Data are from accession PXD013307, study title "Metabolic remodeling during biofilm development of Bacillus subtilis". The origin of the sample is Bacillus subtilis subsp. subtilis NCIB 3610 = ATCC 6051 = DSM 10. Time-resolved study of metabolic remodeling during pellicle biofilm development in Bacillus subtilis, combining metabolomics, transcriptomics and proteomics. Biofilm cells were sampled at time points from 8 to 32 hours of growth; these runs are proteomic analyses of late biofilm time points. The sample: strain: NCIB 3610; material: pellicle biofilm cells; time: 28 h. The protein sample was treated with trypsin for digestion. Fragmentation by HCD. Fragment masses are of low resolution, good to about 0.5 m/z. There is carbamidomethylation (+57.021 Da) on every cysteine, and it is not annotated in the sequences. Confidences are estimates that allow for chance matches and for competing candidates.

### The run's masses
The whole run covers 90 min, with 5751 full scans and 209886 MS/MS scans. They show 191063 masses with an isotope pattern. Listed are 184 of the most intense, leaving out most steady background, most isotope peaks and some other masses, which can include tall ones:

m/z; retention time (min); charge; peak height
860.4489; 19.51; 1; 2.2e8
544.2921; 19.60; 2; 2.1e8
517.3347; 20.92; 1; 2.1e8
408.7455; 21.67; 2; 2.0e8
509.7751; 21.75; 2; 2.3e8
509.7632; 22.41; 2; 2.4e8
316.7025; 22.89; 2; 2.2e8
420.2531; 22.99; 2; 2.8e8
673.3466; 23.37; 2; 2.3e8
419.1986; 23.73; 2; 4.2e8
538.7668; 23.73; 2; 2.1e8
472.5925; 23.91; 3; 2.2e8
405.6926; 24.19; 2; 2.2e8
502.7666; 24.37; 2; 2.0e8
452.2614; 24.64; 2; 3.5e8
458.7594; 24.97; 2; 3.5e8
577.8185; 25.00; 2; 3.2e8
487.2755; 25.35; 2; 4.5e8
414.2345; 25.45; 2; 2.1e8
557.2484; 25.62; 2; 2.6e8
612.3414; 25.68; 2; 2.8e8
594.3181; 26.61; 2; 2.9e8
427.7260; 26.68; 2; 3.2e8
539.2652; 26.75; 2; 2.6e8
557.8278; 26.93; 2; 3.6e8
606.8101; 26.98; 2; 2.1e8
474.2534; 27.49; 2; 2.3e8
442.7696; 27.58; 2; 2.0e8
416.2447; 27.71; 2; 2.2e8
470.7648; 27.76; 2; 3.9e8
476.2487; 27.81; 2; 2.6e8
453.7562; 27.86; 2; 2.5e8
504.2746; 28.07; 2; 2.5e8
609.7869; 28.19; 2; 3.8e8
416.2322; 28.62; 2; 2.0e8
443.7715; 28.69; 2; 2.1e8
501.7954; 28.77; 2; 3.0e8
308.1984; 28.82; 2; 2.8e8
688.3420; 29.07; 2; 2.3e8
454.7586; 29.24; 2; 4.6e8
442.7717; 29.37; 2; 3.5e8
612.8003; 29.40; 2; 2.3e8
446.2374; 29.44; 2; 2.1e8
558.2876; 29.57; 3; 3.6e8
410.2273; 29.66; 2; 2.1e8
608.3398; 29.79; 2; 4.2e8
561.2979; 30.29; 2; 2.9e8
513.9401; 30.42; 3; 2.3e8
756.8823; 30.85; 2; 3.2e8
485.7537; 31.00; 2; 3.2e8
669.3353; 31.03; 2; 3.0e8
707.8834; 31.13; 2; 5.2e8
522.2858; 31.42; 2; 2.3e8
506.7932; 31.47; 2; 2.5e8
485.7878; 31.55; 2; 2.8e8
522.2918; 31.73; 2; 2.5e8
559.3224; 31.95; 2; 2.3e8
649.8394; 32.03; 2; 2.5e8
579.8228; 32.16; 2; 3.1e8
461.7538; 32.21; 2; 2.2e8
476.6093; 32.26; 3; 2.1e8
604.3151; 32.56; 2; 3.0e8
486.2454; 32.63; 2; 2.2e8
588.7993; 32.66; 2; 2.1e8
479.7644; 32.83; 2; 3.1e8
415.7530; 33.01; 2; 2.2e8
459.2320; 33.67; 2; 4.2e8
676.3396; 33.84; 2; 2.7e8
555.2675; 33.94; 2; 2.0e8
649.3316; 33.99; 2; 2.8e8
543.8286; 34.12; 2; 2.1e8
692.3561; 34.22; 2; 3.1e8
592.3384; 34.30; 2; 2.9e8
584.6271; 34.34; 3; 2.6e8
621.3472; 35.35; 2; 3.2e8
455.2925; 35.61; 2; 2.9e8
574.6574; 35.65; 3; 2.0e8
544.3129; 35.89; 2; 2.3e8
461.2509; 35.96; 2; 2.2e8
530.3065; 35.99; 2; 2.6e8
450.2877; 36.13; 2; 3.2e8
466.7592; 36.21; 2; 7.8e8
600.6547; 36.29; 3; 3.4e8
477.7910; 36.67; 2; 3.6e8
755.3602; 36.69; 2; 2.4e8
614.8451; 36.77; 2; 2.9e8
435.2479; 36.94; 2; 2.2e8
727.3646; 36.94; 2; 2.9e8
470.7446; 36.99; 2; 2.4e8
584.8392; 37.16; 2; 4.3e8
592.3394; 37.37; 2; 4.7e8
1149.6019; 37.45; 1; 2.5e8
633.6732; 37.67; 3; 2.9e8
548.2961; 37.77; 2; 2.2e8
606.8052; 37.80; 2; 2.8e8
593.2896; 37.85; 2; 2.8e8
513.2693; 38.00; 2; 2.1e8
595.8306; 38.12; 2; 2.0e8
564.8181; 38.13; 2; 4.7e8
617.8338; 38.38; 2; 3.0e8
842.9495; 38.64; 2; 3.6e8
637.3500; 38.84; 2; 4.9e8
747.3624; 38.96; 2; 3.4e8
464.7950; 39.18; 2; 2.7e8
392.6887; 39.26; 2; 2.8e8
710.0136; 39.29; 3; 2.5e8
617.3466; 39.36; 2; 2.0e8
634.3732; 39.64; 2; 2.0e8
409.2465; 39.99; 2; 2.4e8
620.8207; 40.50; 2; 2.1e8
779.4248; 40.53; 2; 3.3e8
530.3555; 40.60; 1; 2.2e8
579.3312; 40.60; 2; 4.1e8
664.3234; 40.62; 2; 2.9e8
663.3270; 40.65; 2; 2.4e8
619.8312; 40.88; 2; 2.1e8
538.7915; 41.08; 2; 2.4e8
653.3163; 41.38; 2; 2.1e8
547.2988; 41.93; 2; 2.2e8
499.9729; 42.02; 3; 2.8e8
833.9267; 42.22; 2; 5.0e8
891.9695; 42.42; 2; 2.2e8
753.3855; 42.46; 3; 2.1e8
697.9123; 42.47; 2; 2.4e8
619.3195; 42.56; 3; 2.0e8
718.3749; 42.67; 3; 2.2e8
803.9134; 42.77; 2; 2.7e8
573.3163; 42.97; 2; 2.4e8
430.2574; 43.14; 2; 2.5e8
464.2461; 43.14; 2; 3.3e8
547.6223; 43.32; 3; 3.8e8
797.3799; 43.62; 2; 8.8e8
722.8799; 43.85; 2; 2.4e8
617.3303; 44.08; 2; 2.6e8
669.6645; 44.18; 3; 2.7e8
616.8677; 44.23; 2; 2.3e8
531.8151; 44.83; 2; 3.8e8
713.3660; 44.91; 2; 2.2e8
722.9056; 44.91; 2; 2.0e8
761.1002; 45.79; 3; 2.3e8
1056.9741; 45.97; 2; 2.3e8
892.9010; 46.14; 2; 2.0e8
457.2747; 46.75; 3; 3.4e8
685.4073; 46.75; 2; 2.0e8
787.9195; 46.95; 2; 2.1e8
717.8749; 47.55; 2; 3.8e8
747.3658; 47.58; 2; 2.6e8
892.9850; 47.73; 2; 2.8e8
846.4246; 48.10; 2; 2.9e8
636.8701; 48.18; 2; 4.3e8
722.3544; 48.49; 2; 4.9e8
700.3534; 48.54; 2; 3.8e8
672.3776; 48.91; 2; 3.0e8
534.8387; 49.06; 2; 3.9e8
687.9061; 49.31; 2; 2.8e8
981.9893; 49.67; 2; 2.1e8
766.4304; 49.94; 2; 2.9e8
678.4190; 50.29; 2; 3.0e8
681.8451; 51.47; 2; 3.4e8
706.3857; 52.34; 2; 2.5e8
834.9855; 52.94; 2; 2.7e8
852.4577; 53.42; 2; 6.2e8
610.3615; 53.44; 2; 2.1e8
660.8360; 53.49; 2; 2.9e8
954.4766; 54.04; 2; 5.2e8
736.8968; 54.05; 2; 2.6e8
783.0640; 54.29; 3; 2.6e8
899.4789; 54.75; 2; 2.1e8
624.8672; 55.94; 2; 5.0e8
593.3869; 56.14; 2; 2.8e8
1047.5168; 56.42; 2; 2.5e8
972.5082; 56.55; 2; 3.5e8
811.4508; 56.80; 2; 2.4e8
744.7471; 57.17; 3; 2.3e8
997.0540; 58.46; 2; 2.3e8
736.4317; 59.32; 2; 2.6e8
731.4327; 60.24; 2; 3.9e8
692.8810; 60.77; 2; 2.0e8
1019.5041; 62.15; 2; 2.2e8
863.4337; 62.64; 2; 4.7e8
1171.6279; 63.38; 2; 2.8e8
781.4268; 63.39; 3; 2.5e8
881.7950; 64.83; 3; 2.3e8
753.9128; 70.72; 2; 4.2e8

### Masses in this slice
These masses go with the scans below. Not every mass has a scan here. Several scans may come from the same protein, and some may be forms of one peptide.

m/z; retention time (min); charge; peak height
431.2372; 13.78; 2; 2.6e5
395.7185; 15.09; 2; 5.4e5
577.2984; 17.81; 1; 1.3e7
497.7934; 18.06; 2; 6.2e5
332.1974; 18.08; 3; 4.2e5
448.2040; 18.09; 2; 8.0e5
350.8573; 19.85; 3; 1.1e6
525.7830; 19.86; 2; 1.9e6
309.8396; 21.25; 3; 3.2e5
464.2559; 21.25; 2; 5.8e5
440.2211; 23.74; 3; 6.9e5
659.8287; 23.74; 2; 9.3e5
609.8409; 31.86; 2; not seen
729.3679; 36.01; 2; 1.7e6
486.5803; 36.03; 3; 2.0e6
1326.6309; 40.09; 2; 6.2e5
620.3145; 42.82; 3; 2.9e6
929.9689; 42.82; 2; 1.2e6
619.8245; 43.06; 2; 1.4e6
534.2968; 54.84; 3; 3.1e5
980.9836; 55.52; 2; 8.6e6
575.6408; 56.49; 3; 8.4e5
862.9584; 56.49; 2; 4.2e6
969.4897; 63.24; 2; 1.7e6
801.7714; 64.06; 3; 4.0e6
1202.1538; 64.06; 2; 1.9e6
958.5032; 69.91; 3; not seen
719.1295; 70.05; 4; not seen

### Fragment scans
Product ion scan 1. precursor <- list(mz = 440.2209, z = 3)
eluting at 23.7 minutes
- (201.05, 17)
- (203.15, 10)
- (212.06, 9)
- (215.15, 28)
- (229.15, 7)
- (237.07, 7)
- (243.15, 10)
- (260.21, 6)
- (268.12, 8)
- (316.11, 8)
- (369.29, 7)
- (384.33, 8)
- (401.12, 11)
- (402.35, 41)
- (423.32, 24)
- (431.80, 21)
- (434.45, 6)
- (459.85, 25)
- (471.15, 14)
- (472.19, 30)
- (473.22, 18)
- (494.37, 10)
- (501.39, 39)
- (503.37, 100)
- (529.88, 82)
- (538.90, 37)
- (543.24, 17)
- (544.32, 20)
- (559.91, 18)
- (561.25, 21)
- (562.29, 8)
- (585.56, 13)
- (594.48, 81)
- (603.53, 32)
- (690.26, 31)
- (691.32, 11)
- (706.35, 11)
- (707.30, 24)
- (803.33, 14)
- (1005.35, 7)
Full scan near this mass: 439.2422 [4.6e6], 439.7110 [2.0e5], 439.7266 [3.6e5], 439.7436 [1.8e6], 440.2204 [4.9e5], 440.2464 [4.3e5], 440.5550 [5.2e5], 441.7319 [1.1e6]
Hits:
* EAISDLEEREK - firm, 99%
Protein: RNA polymerase sigma-F factor (sigF, P07860)
Ions assigned: 201.05 [b2], 401.12 [b4], 402.35 [y6(2+)], 434.45 [parent-18(3+)], 459.85 [y7(2+)], 494.37 [y8-18(2+)], 503.37 [y8(2+)], 543.24 [y4-18], 559.91 [y9(2+)], 561.25 [y4], 562.29 [y4+i], 690.26 [y5], 691.32 [y5+i], 803.33 [y6], 1005.35 [y8]

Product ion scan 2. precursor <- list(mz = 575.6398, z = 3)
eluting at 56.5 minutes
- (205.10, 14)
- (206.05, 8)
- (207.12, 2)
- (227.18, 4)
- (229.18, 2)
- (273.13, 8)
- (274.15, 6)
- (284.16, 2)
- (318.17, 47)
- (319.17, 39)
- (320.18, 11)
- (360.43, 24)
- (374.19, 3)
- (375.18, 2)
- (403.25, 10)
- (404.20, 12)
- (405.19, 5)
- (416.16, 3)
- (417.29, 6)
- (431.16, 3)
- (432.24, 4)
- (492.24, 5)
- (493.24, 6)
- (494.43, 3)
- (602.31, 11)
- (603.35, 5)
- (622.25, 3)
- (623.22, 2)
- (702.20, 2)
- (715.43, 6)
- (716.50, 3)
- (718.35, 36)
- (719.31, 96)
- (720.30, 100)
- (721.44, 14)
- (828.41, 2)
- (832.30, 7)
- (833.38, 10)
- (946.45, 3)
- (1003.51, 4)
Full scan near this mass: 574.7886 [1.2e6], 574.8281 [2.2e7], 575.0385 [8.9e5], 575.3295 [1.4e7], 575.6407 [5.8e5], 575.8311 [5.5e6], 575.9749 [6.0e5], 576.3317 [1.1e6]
Hits:
* FSTYAVPMIIGEIQR - fair, 70%
Protein: RNA polymerase sigma-F factor (sigF, P07860), if the peptide is right
Ions assigned: 273.13 [y4(2+)], 318.17 [b3-18], 416.16 [y3], 602.31 [y5], 603.35 [y5+i], 715.43 [y6], 716.50 [y6+i], 828.41 [y7]

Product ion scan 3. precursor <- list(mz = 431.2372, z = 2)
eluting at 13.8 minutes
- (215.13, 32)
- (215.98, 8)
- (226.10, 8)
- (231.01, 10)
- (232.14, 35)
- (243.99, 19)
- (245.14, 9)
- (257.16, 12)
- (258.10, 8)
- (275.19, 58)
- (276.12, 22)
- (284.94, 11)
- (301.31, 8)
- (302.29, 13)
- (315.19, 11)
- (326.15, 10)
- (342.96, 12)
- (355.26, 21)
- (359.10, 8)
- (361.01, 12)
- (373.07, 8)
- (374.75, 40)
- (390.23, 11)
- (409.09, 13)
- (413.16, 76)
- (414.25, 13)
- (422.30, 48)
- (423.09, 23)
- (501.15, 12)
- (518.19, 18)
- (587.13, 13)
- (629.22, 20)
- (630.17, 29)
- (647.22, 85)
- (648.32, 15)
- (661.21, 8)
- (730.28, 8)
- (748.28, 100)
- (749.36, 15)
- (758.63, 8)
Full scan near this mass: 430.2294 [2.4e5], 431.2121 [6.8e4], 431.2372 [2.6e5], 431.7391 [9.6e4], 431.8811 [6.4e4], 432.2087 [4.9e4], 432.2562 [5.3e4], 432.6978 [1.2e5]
Hits:
* LTEQDKK - good, 95%
Protein: Bifunctional riboflavin kinase/FMN adenylyltransferase (ribC, P54575)
Ions assigned: 215.13 [b2], 257.16 [y2-18], 275.19 [y2], 326.15 [b3-18], 373.07 [y3-17], 374.75 [y6(2+)], 390.23 [y3], 422.30 [parent-18(2+)], 501.15 [y4-17], 518.19 [y4], 587.13 [b5], 629.22 [y5-18], 647.22 [y5], 648.32 [y5+i], 730.28 [y6-18], 748.28 [y6], 749.36 [y6+i]

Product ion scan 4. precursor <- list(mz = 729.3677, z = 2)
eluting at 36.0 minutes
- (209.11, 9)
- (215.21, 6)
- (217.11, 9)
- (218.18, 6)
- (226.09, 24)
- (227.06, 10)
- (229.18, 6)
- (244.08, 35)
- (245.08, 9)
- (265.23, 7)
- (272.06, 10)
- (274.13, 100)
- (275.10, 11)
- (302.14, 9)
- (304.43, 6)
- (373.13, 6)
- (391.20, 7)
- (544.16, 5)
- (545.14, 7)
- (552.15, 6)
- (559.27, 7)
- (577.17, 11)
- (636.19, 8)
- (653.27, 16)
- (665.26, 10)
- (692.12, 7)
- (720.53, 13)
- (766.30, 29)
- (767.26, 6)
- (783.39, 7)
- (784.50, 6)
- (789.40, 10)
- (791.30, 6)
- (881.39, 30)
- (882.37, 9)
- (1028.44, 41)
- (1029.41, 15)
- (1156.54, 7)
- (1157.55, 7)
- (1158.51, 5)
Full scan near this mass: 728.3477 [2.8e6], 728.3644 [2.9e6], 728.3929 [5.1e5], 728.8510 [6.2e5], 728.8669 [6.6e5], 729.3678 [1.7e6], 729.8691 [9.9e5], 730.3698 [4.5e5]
Hits:
* SVDKFDLTYDVR - firm, 99%
Protein: RNA polymerase sigma-F factor (sigF, P07860)
Ions assigned: 274.13 [y2 or a3], 302.14 [b3], 552.15 [y4], 559.27 [b5-18], 577.17 [b5], 653.27 [y5], 692.12 [b6], 720.53 [parent-18(2+)], 766.30 [y6], 767.26 [y6+i], 881.39 [y7], 882.37 [y7+i], 1028.44 [y8], 1029.41 [y8+i]

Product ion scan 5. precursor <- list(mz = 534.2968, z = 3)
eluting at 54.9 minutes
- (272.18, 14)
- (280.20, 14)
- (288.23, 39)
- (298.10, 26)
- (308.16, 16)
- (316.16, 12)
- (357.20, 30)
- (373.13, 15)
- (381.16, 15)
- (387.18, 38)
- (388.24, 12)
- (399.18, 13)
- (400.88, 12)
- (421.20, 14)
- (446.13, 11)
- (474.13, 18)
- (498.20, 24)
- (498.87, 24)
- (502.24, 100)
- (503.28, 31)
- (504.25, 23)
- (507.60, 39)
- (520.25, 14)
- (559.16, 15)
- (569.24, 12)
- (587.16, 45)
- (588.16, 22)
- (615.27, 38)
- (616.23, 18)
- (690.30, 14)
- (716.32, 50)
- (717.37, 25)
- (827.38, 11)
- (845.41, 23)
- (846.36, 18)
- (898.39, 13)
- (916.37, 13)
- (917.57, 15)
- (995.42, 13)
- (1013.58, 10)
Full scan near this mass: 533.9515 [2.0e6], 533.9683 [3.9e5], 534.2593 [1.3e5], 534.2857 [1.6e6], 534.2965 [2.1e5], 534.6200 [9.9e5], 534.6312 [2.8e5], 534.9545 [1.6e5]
Hits: unknown

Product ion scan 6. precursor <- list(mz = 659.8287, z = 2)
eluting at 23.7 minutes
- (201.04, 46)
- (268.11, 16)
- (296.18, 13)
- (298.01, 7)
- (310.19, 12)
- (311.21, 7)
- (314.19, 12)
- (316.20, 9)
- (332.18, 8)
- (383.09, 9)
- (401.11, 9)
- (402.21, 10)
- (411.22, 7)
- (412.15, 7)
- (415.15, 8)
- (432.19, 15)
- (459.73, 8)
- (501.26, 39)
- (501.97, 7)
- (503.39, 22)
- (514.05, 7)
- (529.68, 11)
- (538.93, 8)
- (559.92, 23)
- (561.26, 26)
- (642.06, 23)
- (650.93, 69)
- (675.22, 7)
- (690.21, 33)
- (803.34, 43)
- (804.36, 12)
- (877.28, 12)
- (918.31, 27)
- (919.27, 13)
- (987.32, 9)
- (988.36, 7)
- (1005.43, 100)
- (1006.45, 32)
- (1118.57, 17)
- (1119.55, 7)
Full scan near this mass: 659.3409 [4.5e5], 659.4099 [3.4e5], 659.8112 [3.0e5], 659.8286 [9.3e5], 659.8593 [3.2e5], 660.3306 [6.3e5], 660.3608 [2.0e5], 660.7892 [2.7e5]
Same neutral mass as scan 1, in a different charge state and at about the same time. The peaks in common include that scan's y4, y5, y6, y6(2+), y7(2+), y8, y8(2+) and y9(2+).
Hits:
* EAISDLEEREK - firm, 99%
Protein: RNA polymerase sigma-F factor (sigF, P07860)
Ions assigned: 201.04 [b2], 296.18 [b3-18], 314.19 [b3], 383.09 [b4-18], 401.11 [b4], 402.21 [y6(2+)], 415.15 [y3-17], 432.19 [y3], 459.73 [y7(2+)], 503.39 [y8(2+)], 559.92 [y9(2+)], 561.26 [y4], 650.93 [parent-18(2+)], 690.21 [y5], 803.34 [y6], 804.36 [y6+i], 918.31 [y7], 919.27 [y7+i], 987.32 [y8-18], 1005.43 [y8], 1006.45 [y8+i], 1118.57 [y9], 1119.55 [y9+i]

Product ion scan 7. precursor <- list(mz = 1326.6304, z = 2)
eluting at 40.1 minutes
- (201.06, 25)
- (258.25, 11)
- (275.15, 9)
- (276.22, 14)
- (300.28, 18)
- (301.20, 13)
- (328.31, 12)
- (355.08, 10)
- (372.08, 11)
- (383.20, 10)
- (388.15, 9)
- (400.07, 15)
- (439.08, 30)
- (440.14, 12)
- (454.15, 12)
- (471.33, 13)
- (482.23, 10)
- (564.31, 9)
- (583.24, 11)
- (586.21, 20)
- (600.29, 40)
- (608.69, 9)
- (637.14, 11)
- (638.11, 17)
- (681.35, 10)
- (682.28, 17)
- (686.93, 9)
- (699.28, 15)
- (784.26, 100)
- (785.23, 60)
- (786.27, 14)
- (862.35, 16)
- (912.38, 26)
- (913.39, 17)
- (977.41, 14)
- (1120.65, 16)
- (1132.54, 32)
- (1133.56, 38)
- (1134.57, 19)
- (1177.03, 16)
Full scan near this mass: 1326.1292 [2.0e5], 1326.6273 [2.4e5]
Hits:
* AEVNGEVYNGVCNIGYKPTFYEK isolated at M+1 - tentative, 50%
* AEVNGEVYN[Deamidated]GVCNIGYKPTFYEK - tentative, 45%
Protein: Bifunctional riboflavin kinase/FMN adenylyltransferase (ribC, P54575)
Ions assigned for the first candidate: 201.06 [b2], 276.22 [y2], 300.28 [b3], 439.08 [y3], 440.14 [y3+i], 454.15 [b5-17], 471.33 [b5], 583.24 [b6-17], 586.21 [y4], 600.29 [b6], 681.35 [b7-18], 682.28 [b7-17], 699.28 [b7], 784.26 [y6], 785.23 [y6+i], 862.35 [b8], 912.38 [y7], 913.39 [y7+i], 1132.54 [y9 or b11]

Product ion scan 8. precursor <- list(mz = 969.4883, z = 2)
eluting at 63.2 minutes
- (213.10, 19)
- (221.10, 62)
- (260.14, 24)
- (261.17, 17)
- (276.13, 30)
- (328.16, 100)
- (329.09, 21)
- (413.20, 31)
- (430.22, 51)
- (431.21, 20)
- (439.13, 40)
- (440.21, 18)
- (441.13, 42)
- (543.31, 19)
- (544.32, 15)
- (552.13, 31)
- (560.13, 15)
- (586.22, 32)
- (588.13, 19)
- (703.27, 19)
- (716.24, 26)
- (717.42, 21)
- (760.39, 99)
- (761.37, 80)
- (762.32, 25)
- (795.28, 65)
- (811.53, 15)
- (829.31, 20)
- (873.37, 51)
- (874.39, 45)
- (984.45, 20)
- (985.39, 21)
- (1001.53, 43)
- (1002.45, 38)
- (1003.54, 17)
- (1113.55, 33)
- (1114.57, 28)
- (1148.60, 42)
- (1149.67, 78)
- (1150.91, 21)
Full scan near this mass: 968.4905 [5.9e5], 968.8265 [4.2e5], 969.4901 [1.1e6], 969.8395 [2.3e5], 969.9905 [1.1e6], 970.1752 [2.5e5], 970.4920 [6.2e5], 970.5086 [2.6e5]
Hits:
* GYEPDDLFQIGCIGLLK - firm, 99%
Protein: RNA polymerase sigma-F factor (sigF, P07860)
Ions assigned: 221.10 [b2], 260.14 [y2], 413.20 [y4-17], 430.22 [y4], 431.21 [y4+i], 543.31 [y5], 703.27 [y6], 760.39 [y7], 795.28 [y14(2+)], 873.37 [y8], 984.45 [y9-17], 1001.53 [y9], 1148.60 [y10]

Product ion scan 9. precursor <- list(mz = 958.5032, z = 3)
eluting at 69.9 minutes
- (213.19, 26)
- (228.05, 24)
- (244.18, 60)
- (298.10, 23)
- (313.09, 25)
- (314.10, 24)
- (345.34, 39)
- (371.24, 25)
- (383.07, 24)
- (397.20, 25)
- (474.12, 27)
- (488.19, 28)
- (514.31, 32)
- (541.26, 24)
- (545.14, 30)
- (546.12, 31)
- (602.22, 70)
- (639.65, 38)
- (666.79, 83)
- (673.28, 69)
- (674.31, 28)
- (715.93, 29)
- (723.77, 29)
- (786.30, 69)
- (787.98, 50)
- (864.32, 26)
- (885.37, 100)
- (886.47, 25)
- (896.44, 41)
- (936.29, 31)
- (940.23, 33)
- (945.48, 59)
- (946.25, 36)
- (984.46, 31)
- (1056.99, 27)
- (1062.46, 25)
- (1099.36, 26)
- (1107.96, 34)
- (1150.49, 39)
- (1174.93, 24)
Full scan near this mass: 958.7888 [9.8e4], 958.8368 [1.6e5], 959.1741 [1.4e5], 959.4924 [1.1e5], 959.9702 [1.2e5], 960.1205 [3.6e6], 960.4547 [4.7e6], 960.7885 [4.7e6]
Hits:
* VPTVQEIADHLEIEAEDVVLAQEAVR - firm, 99%
Protein: RNA polymerase sigma-F factor (sigF, P07860)
Ions assigned: 298.10 [b3], 397.20 [b4], 474.12 [y4], 602.22 [y5], 666.79 [b12(2+)], 673.28 [y6], 674.31 [y6+i], 723.77 [b13(2+)], 786.30 [y7], 787.98 [b14(2+)], 885.37 [y8], 886.47 [y8+i], 945.48 [b17(2+)], 984.46 [y9], 1062.46 [a10], 1099.36 [y10], 1174.93 [y21(2+)]

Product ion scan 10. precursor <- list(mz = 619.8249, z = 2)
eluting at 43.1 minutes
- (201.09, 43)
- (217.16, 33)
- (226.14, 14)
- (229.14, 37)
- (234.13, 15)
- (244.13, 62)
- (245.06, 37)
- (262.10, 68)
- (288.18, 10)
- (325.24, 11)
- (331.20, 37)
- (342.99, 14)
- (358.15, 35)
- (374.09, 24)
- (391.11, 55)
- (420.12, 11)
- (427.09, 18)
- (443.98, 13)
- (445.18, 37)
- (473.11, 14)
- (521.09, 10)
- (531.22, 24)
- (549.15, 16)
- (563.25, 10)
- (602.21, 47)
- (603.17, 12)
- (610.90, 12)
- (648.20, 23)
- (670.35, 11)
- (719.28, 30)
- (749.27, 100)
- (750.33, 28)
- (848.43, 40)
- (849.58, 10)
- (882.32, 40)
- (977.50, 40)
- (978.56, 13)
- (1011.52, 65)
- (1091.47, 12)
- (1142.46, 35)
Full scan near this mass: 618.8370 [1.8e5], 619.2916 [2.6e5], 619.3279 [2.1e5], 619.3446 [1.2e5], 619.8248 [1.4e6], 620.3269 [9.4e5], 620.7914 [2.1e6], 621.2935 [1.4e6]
Hits:
* FNEVFASLSPK - firm, 99%
Protein: Bifunctional riboflavin kinase/FMN adenylyltransferase (ribC, P54575)
Ions assigned: 226.14 [y2-18], 234.13 [a2], 244.13 [y2], 262.10 [b2], 331.20 [y3], 374.09 [b3-17], 391.11 [b3], 473.11 [b4-17], 531.22 [y5], 602.21 [y6], 603.17 [y6+i], 610.90 [parent-18(2+)], 749.27 [y7], 750.33 [y7+i], 848.43 [y8], 849.58 [y8+i], 977.50 [y9], 978.56 [y9+i], 1091.47 [y10]

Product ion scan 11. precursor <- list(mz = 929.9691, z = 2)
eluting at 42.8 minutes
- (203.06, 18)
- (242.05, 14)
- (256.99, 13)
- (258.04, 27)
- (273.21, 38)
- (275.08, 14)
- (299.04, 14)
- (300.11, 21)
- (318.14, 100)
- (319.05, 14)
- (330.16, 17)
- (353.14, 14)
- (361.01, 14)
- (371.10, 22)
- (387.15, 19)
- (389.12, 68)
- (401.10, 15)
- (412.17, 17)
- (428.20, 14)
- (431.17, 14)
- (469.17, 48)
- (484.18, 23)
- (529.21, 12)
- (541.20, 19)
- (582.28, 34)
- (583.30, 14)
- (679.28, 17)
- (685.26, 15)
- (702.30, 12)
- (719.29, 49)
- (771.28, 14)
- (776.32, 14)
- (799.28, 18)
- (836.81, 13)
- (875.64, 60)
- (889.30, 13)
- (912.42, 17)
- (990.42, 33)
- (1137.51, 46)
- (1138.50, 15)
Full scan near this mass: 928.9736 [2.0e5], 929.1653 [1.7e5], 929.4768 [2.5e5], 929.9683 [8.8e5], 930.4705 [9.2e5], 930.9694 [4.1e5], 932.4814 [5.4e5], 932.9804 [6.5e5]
Hits:
* SVMALGYFDGVHLGHQK - firm, 99%
Protein: Bifunctional riboflavin kinase/FMN adenylyltransferase (ribC, P54575)
Ions assigned: 258.04 [y2-17], 275.08 [y2], 300.11 [b3-18], 318.14 [b3], 371.10 [b4-18], 389.12 [b4], 412.17 [y3], 469.17 [y4], 484.18 [b5-18], 541.20 [b6-18], 582.28 [y5], 583.30 [y5+i], 679.28 [y12(2+)], 702.30 [y6-17], 719.29 [y6], 771.28 [y14(2+)], 836.81 [y15(2+)], 875.64 [y8], 990.42 [y9], 1137.51 [y10], 1138.50 [y10+i]

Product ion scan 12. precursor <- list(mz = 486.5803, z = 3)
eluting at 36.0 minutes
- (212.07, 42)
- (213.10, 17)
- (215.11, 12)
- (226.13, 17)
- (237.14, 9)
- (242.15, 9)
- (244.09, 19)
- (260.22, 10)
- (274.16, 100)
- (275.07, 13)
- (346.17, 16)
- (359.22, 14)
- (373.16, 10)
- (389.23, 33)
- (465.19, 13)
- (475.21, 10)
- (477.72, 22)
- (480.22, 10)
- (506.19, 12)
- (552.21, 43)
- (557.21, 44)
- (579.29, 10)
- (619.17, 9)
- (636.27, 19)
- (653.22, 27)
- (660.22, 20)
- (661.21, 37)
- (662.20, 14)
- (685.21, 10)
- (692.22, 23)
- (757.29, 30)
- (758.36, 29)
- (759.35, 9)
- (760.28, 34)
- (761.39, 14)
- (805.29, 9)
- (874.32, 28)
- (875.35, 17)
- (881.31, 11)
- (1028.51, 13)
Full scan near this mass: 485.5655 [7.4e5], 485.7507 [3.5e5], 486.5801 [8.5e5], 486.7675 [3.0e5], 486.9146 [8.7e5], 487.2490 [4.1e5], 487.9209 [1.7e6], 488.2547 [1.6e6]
Same neutral mass as scan 4, in a different charge state and at about the same time. Shared peaks include that scan's b6, y4, y5, y7 and y8.
Hits:
* SVDKFDLTYDVR - firm, 99%
Protein: RNA polymerase sigma-F factor (sigF, P07860)
Ions assigned: 274.16 [y2], 389.23 [y3], 552.21 [y4], 579.29 [y9(2+)], 636.27 [y10(2+) or y5-17], 653.22 [y5], 692.22 [b6], 805.29 [b7], 881.31 [y7], 1028.51 [y8]

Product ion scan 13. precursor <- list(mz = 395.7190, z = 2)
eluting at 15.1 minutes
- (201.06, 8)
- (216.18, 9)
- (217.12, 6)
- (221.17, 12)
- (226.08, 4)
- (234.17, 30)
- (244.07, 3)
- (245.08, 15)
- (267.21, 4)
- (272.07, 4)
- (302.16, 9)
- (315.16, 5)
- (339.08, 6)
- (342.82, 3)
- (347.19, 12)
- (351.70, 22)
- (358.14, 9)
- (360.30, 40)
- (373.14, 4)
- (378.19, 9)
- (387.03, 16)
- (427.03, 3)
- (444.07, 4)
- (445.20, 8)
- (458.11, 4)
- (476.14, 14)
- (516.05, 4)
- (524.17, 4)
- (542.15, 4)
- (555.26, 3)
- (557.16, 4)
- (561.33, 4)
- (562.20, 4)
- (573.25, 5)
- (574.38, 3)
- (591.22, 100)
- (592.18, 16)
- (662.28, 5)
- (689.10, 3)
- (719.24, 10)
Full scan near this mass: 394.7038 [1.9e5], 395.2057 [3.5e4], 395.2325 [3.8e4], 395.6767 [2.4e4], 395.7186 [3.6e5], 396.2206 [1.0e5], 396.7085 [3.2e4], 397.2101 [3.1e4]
Hits:
* AKDELSK - firm, 99%
Protein: RNA polymerase sigma-F factor (sigF, P07860)
Ions assigned: 216.18 [y2-18], 234.17 [y2], 315.16 [b3], 347.19 [y3], 360.30 [y6(2+)], 444.07 [b4], 476.14 [y4], 557.16 [b5], 573.25 [y5-18], 591.22 [y5], 592.18 [y5+i], 719.24 [y6]

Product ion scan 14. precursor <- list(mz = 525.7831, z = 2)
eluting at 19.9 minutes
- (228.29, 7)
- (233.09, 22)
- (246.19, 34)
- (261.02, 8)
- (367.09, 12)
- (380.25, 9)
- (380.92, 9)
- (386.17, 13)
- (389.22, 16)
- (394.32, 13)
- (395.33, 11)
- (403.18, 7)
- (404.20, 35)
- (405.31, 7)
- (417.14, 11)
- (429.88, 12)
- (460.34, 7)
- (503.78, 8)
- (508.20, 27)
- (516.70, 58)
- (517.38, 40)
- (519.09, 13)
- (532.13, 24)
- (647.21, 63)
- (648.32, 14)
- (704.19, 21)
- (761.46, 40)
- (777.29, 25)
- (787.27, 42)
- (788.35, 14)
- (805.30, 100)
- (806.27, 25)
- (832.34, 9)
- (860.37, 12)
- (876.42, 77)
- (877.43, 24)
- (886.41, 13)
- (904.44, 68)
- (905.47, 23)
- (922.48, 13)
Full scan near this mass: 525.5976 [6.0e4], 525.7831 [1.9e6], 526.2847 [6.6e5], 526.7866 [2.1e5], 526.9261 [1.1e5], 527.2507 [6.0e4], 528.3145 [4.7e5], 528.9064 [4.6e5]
Hits:
* FIRDDGTVK - firm, 99%
Protein: RNA polymerase sigma-F factor (sigF, P07860)
Ions assigned: 228.29 [y2-18], 233.09 [a2], 246.19 [y2], 261.02 [b2], 386.17 [y4-18], 389.22 [a3], 403.18 [b7(2+)], 404.20 [y4], 405.31 [y4+i], 417.14 [b3], 516.70 [parent-18(2+)], 519.09 [y5], 532.13 [b4], 647.21 [b5], 648.32 [b5+i], 704.19 [b6], 777.29 [a7], 787.27 [b7-18], 788.35 [b7-18+i], 805.30 [b7], 806.27 [b7+i], 886.41 [b8-18 or y8-17], 904.44 [b8], 905.47 [b8+i]

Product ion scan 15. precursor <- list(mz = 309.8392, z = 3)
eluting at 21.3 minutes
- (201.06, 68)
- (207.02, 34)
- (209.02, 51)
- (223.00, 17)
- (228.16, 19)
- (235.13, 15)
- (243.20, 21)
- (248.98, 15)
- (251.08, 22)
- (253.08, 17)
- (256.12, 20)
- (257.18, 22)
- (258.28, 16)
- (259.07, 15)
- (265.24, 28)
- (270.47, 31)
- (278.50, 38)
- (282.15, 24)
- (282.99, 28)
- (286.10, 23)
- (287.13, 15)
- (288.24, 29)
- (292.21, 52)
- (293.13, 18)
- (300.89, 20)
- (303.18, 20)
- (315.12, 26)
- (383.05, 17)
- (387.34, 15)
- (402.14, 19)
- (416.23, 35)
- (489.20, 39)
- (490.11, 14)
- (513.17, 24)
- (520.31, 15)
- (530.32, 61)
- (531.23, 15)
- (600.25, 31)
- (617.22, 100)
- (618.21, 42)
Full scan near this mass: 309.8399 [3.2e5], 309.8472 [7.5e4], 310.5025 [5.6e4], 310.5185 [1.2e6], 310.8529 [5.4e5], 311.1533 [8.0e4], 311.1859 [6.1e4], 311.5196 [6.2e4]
Hits:
* YFSNLRK - good, 95%
Protein: Bifunctional riboflavin kinase/FMN adenylyltransferase (ribC, P54575)
Ions assigned: 286.10 [y2-17], 303.18 [y2], 416.23 [y3], 530.32 [y4], 531.23 [y4+i], 617.22 [y5], 618.21 [y5+i]

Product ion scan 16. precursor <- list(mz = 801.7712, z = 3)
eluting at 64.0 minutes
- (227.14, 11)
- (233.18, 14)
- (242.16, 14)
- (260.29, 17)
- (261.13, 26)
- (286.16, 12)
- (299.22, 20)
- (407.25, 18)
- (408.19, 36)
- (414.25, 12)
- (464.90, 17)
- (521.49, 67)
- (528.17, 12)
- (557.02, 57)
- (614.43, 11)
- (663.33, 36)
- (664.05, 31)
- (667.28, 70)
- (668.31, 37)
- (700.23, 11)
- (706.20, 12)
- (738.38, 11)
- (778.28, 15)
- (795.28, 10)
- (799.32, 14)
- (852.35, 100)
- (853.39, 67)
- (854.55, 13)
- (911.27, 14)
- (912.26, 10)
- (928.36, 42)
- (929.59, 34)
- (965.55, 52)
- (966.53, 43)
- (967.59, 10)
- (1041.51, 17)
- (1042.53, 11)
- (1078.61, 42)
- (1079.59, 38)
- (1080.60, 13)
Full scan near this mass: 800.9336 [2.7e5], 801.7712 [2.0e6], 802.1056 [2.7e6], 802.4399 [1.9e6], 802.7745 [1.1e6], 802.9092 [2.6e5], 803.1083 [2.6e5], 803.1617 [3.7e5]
Hits:
* TALQNGDVELANVLLGQPYFIK - firm, 99%
Protein: Bifunctional riboflavin kinase/FMN adenylyltransferase (ribC, P54575)
Ions assigned: 242.16 [y2-18], 260.29 [y2], 286.16 [b3], 407.25 [y3], 414.25 [b4], 464.90 [b9(2+)], 528.17 [b5], 557.02 [b11(2+)], 663.33 [b13(2+)], 667.28 [y5], 668.31 [y5+i], 700.23 [b7], 738.38 [y13(2+)], 795.28 [y6], 799.32 [b8], 852.35 [y7], 853.39 [y7+i], 928.36 [b9], 965.55 [y8], 1041.51 [b10], 1042.53 [b10+i], 1078.61 [y9]

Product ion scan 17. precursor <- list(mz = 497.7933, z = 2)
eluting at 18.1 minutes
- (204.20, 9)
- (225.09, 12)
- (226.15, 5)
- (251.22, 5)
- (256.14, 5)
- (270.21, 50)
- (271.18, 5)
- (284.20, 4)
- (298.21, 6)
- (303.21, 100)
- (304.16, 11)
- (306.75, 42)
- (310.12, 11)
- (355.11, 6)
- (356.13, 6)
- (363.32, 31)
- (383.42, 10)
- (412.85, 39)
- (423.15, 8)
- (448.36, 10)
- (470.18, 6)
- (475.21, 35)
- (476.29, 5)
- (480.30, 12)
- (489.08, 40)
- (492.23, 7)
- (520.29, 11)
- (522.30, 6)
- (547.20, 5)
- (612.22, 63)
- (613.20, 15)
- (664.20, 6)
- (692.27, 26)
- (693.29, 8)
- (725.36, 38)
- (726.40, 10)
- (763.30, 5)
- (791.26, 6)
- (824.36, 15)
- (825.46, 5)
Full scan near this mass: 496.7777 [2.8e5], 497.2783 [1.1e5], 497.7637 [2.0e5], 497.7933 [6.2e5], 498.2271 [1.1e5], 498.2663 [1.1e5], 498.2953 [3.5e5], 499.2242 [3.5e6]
Hits:
* GIVIHGDKR - firm, 99%
Protein: Bifunctional riboflavin kinase/FMN adenylyltransferase (ribC, P54575)
Ions assigned: 270.21 [b3], 303.21 [y2], 306.75 [y5(2+)], 363.32 [y6(2+)], 383.42 [b4], 412.85 [y7(2+)], 475.21 [y4], 476.29 [y4+i], 489.08 [parent-18(2+)], 492.23 [a5], 520.29 [b5], 612.22 [y5], 613.20 [y5+i], 692.27 [b7], 693.29 [b7+i], 725.36 [y6], 726.40 [y6+i], 824.36 [y7], 825.46 [y7+i]

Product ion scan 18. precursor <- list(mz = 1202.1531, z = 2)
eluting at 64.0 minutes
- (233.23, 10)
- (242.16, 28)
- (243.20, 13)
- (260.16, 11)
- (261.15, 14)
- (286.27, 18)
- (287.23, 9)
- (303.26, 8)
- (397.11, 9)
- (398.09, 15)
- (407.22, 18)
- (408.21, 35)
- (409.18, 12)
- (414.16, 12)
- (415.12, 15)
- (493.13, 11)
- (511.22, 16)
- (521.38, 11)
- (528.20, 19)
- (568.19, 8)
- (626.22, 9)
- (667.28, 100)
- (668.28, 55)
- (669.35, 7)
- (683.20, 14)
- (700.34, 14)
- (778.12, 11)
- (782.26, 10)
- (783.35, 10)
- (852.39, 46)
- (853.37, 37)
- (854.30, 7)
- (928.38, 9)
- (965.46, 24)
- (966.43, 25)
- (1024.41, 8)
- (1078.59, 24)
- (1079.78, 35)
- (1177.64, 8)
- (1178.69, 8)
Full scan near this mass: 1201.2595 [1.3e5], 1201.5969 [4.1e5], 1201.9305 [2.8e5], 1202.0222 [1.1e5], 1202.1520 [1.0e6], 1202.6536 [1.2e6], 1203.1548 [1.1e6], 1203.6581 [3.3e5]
Same neutral mass as scan 16, in a different charge state and at about the same time. Shared peaks include scan 16's b7, b9, y2, y3, y5, y7, y8 and y9.
Hits:
* TALQNGDVELANVLLGQPYFIK - firm, 99%
Protein: Bifunctional riboflavin kinase/FMN adenylyltransferase (ribC, P54575)
Ions assigned: 242.16 [y2-18], 260.16 [y2], 286.27 [b3], 397.11 [b4-17], 407.22 [y3], 414.16 [b4], 511.22 [b5-17], 528.20 [b5], 568.19 [b6-17], 667.28 [y5], 668.28 [y5+i], 683.20 [b7-17], 700.34 [b7], 782.26 [b8-17], 852.39 [y7], 928.38 [b9], 965.46 [y8], 1024.41 [b10-17], 1078.59 [y9], 1177.64 [y10]

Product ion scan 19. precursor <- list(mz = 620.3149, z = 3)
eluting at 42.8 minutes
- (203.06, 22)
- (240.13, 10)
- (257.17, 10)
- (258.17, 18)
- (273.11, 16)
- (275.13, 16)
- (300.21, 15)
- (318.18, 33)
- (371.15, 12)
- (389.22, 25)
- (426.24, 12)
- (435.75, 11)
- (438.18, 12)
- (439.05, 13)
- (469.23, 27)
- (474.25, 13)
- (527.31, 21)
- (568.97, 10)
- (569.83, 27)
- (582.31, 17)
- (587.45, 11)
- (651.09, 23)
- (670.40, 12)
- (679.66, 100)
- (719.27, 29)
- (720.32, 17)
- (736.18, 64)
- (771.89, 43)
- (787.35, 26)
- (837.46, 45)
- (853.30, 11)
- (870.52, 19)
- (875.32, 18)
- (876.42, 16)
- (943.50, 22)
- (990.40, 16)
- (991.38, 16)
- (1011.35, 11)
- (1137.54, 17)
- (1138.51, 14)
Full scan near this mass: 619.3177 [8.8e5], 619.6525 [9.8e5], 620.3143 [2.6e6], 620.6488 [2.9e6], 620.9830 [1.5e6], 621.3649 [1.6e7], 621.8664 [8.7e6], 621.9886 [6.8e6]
The same neutral mass as scan 11, at another charge and at about the same time. Recurring here: that scan's y2, y4, y5, y6, y8, y9, y10 and y12(2+).
Hits:
* SVMALGYFDGVHLGHQK - firm, 99%
Protein: Bifunctional riboflavin kinase/FMN adenylyltransferase (ribC, P54575)
Ions assigned: 257.17 [y2-18], 258.17 [y2-17], 275.13 [y2], 300.21 [b3-18], 318.18 [b3], 371.15 [b4-18], 389.22 [b4], 426.24 [b8-18(2+)], 438.18 [y8(2+)], 469.23 [y4], 474.25 [a5], 582.31 [y5], 651.09 [y11(2+)], 670.40 [y12-18(2+)], 679.66 [y12(2+)], 719.27 [y6], 720.32 [y6+i], 736.18 [y13(2+)], 771.89 [y14(2+)], 875.32 [y8], 990.40 [y9], 1137.54 [y10], 1138.51 [y10+i]

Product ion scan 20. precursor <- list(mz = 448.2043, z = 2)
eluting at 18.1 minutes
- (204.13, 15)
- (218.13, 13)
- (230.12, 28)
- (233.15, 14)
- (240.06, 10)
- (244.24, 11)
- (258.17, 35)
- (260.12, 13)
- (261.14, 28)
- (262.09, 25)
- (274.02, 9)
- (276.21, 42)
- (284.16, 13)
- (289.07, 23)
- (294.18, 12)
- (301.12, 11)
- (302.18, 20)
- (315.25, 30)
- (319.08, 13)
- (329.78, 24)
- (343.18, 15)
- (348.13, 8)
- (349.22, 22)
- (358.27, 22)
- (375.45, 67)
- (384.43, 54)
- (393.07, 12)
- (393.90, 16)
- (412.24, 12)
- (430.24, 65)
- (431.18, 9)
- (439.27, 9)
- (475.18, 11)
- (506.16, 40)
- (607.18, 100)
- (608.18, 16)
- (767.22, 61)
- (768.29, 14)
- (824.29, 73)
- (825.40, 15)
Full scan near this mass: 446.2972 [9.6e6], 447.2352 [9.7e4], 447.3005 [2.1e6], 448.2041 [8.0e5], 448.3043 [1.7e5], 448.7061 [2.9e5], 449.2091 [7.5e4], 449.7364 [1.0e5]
Hits:
* AGCTMVEK - firm, 99%
Protein: Bifunctional riboflavin kinase/FMN adenylyltransferase (ribC, P54575)
Ions assigned: 261.14 [a3], 276.21 [y2], 289.07 [b3], 375.45 [y3 or y6-18(2+)], 384.43 [y6(2+)], 439.27 [parent-18(2+)], 506.16 [y4], 607.18 [y5], 608.18 [y5+i], 767.22 [y6], 768.29 [y6+i], 824.29 [y7], 825.40 [y7+i]

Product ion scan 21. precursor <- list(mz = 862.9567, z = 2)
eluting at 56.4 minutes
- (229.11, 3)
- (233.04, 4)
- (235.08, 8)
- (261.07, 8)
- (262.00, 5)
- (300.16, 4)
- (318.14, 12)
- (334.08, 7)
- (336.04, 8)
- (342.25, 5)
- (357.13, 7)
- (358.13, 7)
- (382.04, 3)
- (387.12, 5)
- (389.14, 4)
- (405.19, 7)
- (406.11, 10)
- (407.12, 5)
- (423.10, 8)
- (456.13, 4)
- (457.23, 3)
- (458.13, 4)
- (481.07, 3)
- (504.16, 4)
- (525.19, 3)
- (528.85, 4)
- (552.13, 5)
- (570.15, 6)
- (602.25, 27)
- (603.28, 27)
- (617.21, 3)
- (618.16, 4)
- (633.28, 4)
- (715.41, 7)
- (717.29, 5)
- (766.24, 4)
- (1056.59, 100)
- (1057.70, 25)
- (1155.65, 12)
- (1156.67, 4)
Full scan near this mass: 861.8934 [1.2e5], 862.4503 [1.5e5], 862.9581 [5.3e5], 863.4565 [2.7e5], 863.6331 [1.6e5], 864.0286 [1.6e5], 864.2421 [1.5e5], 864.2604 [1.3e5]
Hits:
* FSTYAVPMIIGEIQR - firm, 99%
Protein: RNA polymerase sigma-F factor (sigF, P07860)
Ions assigned: 235.08 [b2], 318.14 [b3-18], 336.04 [b3], 528.85 [y9(2+)], 552.13 [b5-18], 570.15 [b5], 602.25 [y5], 715.41 [y6], 766.24 [b7], 1056.59 [y9], 1057.70 [y9+i], 1155.65 [y10], 1156.67 [y10+i]

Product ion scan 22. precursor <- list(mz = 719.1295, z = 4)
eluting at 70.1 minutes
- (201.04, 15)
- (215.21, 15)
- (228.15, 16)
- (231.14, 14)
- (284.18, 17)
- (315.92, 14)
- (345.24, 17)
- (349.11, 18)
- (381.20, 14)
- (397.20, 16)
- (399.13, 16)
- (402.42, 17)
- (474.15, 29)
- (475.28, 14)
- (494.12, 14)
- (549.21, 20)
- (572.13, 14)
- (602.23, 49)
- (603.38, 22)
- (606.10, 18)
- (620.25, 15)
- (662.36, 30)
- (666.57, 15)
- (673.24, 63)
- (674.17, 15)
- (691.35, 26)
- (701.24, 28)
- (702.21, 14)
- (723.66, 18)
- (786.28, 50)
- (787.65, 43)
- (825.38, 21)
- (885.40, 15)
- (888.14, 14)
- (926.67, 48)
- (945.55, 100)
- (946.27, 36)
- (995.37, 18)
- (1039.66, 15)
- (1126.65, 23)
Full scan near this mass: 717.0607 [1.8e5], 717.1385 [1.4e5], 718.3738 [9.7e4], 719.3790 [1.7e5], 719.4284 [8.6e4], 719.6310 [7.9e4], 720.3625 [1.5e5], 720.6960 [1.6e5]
Same neutral mass as scan 9, at another charge and at about the same time. Shared peaks include that scan's b13(2+), b14(2+), b17(2+), y4, y5, y6, y7 and y8.
Hits:
* VPTVQEIADHLEIEAEDVVLAQEAVR - good, 90%
Protein: RNA polymerase sigma-F factor (sigF, P07860)
Ions assigned: 345.24 [y3], 397.20 [b4], 474.15 [y4], 602.23 [y5], 603.38 [y5+i], 673.24 [y6], 674.17 [y6+i], 723.66 [b13(2+)], 786.28 [y7], 787.65 [b14(2+)], 885.40 [y8], 888.14 [b16(2+)], 945.55 [b17(2+)], 995.37 [b18(2+)]

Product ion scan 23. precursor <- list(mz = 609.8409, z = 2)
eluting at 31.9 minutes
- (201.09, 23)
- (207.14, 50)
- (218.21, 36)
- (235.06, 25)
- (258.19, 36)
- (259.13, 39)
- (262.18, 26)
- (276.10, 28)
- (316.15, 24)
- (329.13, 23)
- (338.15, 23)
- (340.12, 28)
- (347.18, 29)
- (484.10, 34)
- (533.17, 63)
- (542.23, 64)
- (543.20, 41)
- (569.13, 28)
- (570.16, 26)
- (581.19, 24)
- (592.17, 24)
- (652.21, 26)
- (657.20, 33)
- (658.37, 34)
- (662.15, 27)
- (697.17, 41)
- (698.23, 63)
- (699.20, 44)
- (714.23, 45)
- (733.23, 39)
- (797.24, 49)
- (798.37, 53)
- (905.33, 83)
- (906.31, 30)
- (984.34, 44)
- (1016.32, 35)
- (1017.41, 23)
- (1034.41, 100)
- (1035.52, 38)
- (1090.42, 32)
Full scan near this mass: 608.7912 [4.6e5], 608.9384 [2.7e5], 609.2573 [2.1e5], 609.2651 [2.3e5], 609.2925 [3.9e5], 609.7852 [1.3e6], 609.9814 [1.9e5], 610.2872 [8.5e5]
Hits: no reliable match

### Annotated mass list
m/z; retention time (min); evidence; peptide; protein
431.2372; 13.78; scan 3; LTEQDKK; ribC
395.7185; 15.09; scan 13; AKDELSK; sigF
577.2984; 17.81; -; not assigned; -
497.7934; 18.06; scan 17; GIVIHGDKR; ribC
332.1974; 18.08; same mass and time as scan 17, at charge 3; GIVIHGDKR; ribC
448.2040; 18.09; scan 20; AGCTMVEK; ribC
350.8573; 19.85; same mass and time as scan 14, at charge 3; FIRDDGTVK; sigF
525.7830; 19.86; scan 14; FIRDDGTVK; sigF
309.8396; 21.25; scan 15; YFSNLRK; ribC
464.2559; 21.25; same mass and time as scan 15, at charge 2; YFSNLRK; ribC
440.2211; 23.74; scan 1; EAISDLEEREK; sigF
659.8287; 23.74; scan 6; EAISDLEEREK; sigF
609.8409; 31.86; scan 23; not assigned; -
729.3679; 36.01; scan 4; SVDKFDLTYDVR; sigF
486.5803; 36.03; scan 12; SVDKFDLTYDVR; sigF
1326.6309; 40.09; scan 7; AEVNGEVYNGVCNIGYKPTFYEK isolated at M+1 (uncertain); ribC
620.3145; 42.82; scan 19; SVMALGYFDGVHLGHQK; ribC
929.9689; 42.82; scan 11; SVMALGYFDGVHLGHQK; ribC
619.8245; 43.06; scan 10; FNEVFASLSPK; ribC
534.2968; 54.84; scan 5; not assigned; -
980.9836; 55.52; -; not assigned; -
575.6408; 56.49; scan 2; FSTYAVPMIIGEIQR (uncertain); sigF, if the peptide is right
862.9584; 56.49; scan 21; FSTYAVPMIIGEIQR; sigF
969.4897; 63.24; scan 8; GYEPDDLFQIGCIGLLK; sigF
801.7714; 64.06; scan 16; TALQNGDVELANVLLGQPYFIK; ribC
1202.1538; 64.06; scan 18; TALQNGDVELANVLLGQPYFIK; ribC
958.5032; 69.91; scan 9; VPTVQEIADHLEIEAEDVVLAQEAVR; sigF
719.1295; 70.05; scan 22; VPTVQEIADHLEIEAEDVVLAQEAVR; sigF

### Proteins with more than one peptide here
- Scans 1, 4, 6, 8, 9, 12, 13, 14, 21 and 22: 7 peptides of RNA polymerase sigma-F factor (sigF, P07860). These scans cover residues 56-108, 123-129, 134-159 and 198-208 of its 255 residues. Scan 2 may belong here too.
- Scans 3, 7, 10, 11, 15, 16, 17, 18, 19 and 20: 8 peptides of Bifunctional riboflavin kinase/FMN adenylyltransferase (ribC, P54575). These scans cover residues 20-36, 98-108, 150-164, 172-202, 231-253 and 310-316 of its 316 residues.